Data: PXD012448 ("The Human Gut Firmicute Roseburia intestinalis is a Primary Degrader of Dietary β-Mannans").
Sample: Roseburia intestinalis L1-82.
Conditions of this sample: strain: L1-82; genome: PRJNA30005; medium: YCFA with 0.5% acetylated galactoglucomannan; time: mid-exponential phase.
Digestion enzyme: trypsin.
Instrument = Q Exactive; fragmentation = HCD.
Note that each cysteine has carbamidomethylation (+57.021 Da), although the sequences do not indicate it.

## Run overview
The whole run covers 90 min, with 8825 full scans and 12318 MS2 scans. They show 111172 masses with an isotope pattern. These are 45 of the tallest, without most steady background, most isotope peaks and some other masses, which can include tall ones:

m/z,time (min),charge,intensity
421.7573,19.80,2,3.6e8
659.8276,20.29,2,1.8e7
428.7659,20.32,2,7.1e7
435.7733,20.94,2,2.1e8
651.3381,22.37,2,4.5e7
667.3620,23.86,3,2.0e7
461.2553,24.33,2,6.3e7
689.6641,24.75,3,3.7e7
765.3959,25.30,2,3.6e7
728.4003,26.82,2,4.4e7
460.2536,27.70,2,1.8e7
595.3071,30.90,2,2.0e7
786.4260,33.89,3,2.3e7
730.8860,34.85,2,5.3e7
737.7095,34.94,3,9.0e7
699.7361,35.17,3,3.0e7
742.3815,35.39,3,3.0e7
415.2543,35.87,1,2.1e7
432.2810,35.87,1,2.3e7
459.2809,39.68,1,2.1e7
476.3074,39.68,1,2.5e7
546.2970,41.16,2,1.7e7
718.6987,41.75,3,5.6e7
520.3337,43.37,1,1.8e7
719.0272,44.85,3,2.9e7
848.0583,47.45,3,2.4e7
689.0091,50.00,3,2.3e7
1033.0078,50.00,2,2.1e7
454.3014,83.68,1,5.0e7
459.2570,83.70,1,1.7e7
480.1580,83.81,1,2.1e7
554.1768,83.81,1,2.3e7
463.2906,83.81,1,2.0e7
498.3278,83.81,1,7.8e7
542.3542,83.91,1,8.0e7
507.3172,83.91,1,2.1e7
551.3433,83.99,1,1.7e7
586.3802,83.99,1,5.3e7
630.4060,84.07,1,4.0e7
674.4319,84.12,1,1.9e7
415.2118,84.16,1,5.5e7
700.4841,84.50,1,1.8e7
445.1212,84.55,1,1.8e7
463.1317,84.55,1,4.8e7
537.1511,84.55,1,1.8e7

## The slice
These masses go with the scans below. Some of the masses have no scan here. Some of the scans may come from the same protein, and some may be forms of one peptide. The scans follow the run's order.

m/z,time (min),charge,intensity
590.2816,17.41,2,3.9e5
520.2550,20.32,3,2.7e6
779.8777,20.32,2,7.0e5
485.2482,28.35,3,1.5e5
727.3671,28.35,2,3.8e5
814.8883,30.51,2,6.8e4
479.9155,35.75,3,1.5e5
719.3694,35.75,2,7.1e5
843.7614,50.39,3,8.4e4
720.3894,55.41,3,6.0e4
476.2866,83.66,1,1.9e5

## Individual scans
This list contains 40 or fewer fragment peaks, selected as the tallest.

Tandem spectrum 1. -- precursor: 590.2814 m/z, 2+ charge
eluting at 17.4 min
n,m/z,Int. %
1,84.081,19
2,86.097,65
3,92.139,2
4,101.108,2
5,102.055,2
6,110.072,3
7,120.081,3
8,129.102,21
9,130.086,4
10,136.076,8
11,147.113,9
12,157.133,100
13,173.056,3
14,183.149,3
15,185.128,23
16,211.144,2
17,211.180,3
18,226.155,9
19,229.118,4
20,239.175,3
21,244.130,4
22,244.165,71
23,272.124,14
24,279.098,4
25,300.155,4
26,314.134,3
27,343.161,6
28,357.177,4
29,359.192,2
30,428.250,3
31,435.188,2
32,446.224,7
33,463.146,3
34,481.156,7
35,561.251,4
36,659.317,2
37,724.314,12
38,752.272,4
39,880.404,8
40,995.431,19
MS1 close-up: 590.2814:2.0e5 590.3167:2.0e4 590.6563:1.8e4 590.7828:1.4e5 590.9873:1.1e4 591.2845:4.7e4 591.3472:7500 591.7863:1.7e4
Interpreted peaks: {"84.08": "immonium K-NH3", "86.10": "immonium L/I", "101.11": "immonium K", "129.10": "y1-H2O", "130.09": "y1-NH3", "136.08": "immonium Y", "147.11": "y1", "157.13": "a2", "173.06": "internal DG", "185.13": "b2", "226.16": "y2-H2O", "229.12": "internal ID", "244.17": "y2", "272.12": "y5-H2O 2+", "279.10": "internal YD", "300.16": "b3", "357.18": "b4", "359.19": "y3", "435.19": "internal DGVY", "446.22": "y4", "481.16": "internal YDSD", "561.25": "y5", "724.31": "y6", "880.40": "y8", "995.43": "y9"}
Best hit: AIDGVYDSDPK
Match confidence: almost certain, 99%

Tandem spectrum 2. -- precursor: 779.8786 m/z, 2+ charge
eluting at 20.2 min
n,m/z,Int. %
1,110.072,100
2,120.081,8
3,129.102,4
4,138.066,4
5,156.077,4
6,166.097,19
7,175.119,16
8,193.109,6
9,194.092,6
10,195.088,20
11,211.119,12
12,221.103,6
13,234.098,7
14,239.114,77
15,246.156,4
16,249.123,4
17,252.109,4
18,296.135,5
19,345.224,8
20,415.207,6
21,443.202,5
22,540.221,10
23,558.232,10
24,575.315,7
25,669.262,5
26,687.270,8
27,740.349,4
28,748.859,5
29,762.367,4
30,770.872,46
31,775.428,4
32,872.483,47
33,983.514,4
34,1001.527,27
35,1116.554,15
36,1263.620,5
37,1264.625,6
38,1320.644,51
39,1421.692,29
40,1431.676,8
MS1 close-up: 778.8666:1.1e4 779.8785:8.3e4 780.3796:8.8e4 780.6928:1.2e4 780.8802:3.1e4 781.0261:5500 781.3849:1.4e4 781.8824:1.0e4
Interpreted peaks: {"110.07": "immonium H", "120.08": "immonium F", "175.12": "y1", "211.12": "a2", "221.10": "b2-H2O", "239.11": "b2", "246.16": "y2", "296.14": "b3", "345.22": "y3", "415.21": "a4", "443.20": "b4", "540.22": "b5-H2O", "558.23": "b5", "575.32": "y5", "669.26": "b6-H2O", "687.27": "b6", "770.87": "parent-H2O 2+", "775.43": "y7", "872.48": "y8", "983.51": "y9-H2O", "1001.53": "y9", "1116.55": "y10", "1263.62": "y11", "1264.63": "y11 iso1", "1320.64": "y12", "1421.69": "y13"}
Best hit: HTGFDEPTVTEVAR
Match confidence: almost certain, 99%

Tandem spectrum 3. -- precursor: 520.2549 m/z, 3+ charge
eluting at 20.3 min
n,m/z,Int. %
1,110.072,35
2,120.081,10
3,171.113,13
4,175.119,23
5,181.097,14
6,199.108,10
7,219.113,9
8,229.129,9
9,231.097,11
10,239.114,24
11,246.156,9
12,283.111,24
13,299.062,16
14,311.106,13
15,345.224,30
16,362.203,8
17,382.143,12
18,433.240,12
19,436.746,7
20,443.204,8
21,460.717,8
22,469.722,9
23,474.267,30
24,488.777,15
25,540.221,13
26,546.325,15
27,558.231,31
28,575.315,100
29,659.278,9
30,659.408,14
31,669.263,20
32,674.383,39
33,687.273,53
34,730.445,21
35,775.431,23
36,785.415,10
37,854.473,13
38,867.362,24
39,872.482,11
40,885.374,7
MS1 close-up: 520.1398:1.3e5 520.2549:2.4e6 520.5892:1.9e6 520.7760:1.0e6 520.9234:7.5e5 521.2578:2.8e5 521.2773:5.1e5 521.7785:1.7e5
Same neutral mass as scan 2, in a different charge state and at about the same time. The peaks in common include scan 2's b5, b6, y1, y2, y3, y5, y7 and y8.
Interpreted peaks: {"110.07": "immonium H", "120.08": "immonium F", "171.11": "internal VA", "175.12": "y1", "181.10": "internal PT-H2O", "199.11": "internal PT", "229.13": "y2-NH3", "231.10": "internal TE", "239.11": "b2", "246.16": "y2", "345.22": "y3", "436.75": "y8 2+", "443.20": "b4", "474.27": "y4", "540.22": "b5-H2O", "558.23": "b5", "575.32": "y5", "659.28": "a6", "669.26": "b6-H2O", "674.38": "y6", "687.27": "b6", "775.43": "y7", "854.47": "y8-H2O", "867.36": "b8-H2O", "872.48": "y8", "885.37": "b8"}
Best hit: HTGFDEPTVTEVAR
Match confidence: almost certain, 99%
Likely interfering peptide: M[+15.9949]YAIIATGGK (2+, m/z 520.78): b2 311.11, y4 362.20, b3 382.14, y5 433.24, y6 546.33, y7 659.41, y8 730.45

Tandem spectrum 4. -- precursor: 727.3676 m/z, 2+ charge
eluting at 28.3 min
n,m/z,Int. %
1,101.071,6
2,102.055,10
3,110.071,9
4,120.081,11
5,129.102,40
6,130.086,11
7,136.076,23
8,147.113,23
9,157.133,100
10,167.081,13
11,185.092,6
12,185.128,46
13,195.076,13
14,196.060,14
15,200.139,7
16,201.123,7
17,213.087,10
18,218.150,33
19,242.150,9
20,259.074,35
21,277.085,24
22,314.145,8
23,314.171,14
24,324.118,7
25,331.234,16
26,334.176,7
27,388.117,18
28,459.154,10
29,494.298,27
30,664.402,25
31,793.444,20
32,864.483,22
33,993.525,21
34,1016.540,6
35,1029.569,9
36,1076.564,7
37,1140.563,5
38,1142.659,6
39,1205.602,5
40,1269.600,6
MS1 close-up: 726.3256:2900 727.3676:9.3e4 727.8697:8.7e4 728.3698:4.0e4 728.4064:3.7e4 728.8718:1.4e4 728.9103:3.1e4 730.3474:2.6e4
Interpreted peaks: {"102.06": "immonium E", "129.10": "y1-H2O", "130.09": "y1-NH3", "136.08": "immonium Y", "147.11": "y1", "157.13": "a2", "185.13": "b2", "200.14": "y2-H2O", "201.12": "y2-NH3", "218.15": "y2", "259.07": "internal EM[+15.9949]-H2O", "277.09": "internal EM[+15.9949]", "314.17": "b3", "331.23": "y3", "334.18": "internal GIY", "494.30": "y4", "664.40": "y6", "793.44": "y7", "864.48": "y8", "993.53": "y9", "1076.56": "y10-CH4SO", "1140.56": "y10", "1205.60": "y11-CH4SO", "1269.60": "y11"}
Best hit: AIEM[+15.9949]EAEGIYLAK
Match confidence: almost certain, 99%

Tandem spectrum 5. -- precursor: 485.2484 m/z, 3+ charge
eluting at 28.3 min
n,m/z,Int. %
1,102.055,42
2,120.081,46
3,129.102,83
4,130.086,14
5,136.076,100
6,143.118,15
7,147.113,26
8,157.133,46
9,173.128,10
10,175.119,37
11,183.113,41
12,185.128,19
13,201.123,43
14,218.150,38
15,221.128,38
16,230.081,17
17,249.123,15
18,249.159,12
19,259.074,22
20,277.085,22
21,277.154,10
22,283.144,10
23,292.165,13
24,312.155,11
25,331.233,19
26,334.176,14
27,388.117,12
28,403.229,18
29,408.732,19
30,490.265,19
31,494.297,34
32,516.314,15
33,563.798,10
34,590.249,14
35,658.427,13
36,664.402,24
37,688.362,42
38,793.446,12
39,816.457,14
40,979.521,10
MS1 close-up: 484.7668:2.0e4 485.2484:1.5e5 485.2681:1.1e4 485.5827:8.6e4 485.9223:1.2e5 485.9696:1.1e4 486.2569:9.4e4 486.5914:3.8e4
Same neutral mass as scan 4, in a different charge state and at about the same time. Shared peaks include scan 4's b2, y1, y2, y3, y4, y6 and y7.
Interpreted peaks: {"102.06": "immonium E", "129.10": "y1-H2O", "130.09": "y1-NH3", "136.08": "immonium Y", "147.11": "y1", "157.13": "a2", "185.13": "b2", "201.12": "y2-NH3", "218.15": "y2", "331.23": "y3", "334.18": "internal GIY", "494.30": "y4", "590.25": "b5", "664.40": "y6", "793.45": "y7"}
Best hit: AIEM[+15.9949]EAEGIYLAK
Match confidence: almost certain, 99%

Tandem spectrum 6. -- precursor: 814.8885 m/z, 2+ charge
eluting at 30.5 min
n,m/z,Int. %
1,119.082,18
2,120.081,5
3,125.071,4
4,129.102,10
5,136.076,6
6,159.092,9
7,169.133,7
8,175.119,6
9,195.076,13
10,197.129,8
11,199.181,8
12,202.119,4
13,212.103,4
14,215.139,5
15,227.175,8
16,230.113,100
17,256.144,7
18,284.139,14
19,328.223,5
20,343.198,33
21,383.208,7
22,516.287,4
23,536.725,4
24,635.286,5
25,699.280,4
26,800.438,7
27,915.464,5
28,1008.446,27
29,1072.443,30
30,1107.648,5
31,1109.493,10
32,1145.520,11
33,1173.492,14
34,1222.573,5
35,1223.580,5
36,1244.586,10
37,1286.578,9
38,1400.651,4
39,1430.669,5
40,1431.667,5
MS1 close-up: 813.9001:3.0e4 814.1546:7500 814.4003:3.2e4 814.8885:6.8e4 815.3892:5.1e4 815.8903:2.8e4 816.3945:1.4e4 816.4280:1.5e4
Interpreted peaks: {"120.08": "immonium F", "129.10": "y1-H2O", "197.13": "internal LT-H2O", "199.18": "internal IL-CO", "202.12": "a2", "212.10": "b2-H2O", "215.14": "internal LT", "227.18": "internal IL", "230.11": "b2", "328.22": "internal ILT", "343.20": "b3", "536.73": "y9 2+", "635.29": "y6-CH4SO", "699.28": "y6", "1008.45": "y9-CH4SO", "1072.44": "y9", "1109.49": "y10-CH4SO", "1173.49": "y10", "1222.57": "y11-CH4SO", "1223.58": "y11-CH4SO iso1", "1286.58": "y11"}
Best hit: TQILTPFECGSM[+15.9949]TK
Match confidence: highly likely, 90%

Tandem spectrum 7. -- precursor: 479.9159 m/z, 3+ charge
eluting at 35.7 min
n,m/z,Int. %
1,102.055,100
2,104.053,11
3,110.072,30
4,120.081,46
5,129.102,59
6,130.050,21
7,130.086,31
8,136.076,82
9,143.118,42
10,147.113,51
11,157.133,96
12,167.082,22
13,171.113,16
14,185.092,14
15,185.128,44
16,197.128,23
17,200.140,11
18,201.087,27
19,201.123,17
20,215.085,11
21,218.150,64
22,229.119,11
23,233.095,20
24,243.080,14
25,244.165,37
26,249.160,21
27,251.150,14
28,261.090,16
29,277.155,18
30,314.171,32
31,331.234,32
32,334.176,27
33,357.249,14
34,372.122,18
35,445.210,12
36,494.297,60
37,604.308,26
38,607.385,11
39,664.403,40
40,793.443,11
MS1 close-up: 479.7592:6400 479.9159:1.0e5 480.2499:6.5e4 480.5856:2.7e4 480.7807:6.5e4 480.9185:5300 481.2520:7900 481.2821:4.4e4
Against scan 4, this peptide measures about 15.99 Da lighter. Shared peaks include scan 4's b2, b3, y1, y2, y3, y4, y6 and y7.
Interpreted peaks: {"102.06": "immonium E", "104.05": "immonium M", "129.10": "y1-H2O", "130.09": "y1-NH3", "136.08": "immonium Y", "143.12": "internal GI-CO", "147.11": "y1", "157.13": "a2", "171.11": "internal GI", "185.13": "b2", "200.14": "y2-H2O", "201.09": "internal EA", "201.12": "y2-NH3", "218.15": "y2", "233.10": "internal EM-CO", "243.08": "internal EM-H2O", "249.16": "internal IY-CO", "261.09": "internal EM", "277.16": "internal IY", "314.17": "b3", "331.23": "y3", "334.18": "internal GIY", "445.21": "b4", "494.30": "y4", "607.39": "y5", "664.40": "y6", "793.44": "y7"}
Best hit: AIEMEAEGIYLAK
Match confidence: almost certain, 99%

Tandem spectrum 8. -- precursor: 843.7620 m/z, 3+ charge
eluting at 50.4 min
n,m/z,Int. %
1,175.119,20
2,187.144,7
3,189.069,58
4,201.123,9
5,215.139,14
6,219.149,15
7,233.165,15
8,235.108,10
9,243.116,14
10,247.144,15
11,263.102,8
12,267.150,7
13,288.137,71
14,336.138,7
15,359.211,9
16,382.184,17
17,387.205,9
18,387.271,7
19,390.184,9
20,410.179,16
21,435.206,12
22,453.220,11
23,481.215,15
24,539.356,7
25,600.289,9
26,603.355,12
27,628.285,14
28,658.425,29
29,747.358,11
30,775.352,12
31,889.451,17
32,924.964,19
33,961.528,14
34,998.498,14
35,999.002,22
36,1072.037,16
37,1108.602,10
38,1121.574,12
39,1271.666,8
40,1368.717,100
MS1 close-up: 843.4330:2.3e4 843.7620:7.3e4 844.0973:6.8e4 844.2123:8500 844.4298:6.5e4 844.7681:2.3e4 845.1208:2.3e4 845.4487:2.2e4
Interpreted peaks: {"175.12": "y1", "189.07": "b2", "219.15": "internal VF-CO", "235.11": "internal FS", "247.14": "internal VF", "288.14": "b3", "359.21": "a4", "387.21": "b4", "387.27": "y3", "658.43": "y6", "889.45": "y17 2+", "924.96": "y18 2+", "961.53": "y9", "998.50": "y19 2+", "999.00": "y19 2+ iso1", "1072.04": "y20 2+", "1108.60": "y10", "1121.57": "y21 2+", "1271.67": "y11", "1368.72": "y12"}
Best hit: GMVVFFAGGTGHPYFSTDTGIVLR
Match confidence: almost certain, 99%

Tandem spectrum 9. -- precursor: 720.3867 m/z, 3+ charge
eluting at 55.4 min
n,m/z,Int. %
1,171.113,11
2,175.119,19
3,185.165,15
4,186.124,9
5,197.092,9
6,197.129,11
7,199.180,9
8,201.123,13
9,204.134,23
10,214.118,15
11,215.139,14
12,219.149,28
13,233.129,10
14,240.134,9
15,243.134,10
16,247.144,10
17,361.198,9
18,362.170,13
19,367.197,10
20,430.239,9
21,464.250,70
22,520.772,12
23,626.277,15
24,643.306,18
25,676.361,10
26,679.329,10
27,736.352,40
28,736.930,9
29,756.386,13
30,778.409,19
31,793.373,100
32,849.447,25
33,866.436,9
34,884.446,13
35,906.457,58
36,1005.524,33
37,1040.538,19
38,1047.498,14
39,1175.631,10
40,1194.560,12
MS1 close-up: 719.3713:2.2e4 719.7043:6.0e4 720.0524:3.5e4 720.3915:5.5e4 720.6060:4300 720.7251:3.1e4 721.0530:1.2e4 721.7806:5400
Interpreted peaks: {"171.11": "internal GI", "175.12": "y1", "197.13": "internal IT-H2O", "215.14": "internal IT", "361.20": "y2", "626.28": "b6-NH3", "643.31": "b6", "679.33": "y5", "736.35": "y6", "756.39": "b7", "793.37": "y7", "866.44": "b8-H2O", "884.45": "b8", "906.46": "y8", "1005.52": "y9", "1040.54": "b10", "1175.63": "y11"}
Best hit: QITDQGIQVGIVIGGGNFWR isolated at M+1
Match confidence: almost certain, 99%

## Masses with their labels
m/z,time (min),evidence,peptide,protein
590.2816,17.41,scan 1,AIDGVYDSDPK,pyrH
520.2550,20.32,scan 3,HTGFDEPTVTEVAR,pyrH
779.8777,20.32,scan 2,HTGFDEPTVTEVAR,pyrH
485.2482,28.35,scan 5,AIEM[+15.9949]EAEGIYLAK,pyrH
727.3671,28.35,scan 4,AIEM[+15.9949]EAEGIYLAK,pyrH
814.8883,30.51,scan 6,TQILTPFECGSM[+15.9949]TK,pyrH
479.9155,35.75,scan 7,AIEMEAEGIYLAK,pyrH
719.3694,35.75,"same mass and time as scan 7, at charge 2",AIEMEAEGIYLAK,pyrH
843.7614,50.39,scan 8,GMVVFFAGGTGHPYFSTDTGIVLR,pyrH
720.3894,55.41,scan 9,QITDQGIQVGIVIGGGNFWR isolated at M+1,pyrH
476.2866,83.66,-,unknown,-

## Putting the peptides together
- Scans 1, 2, 3, 4, 5, 6, 7, 8 and 9: 6 peptides of Uridylate kinase (pyrH, C7GFX5). These scans cover residues 18-31, 35-54, 92-105 and 119-166 of its 231 residues.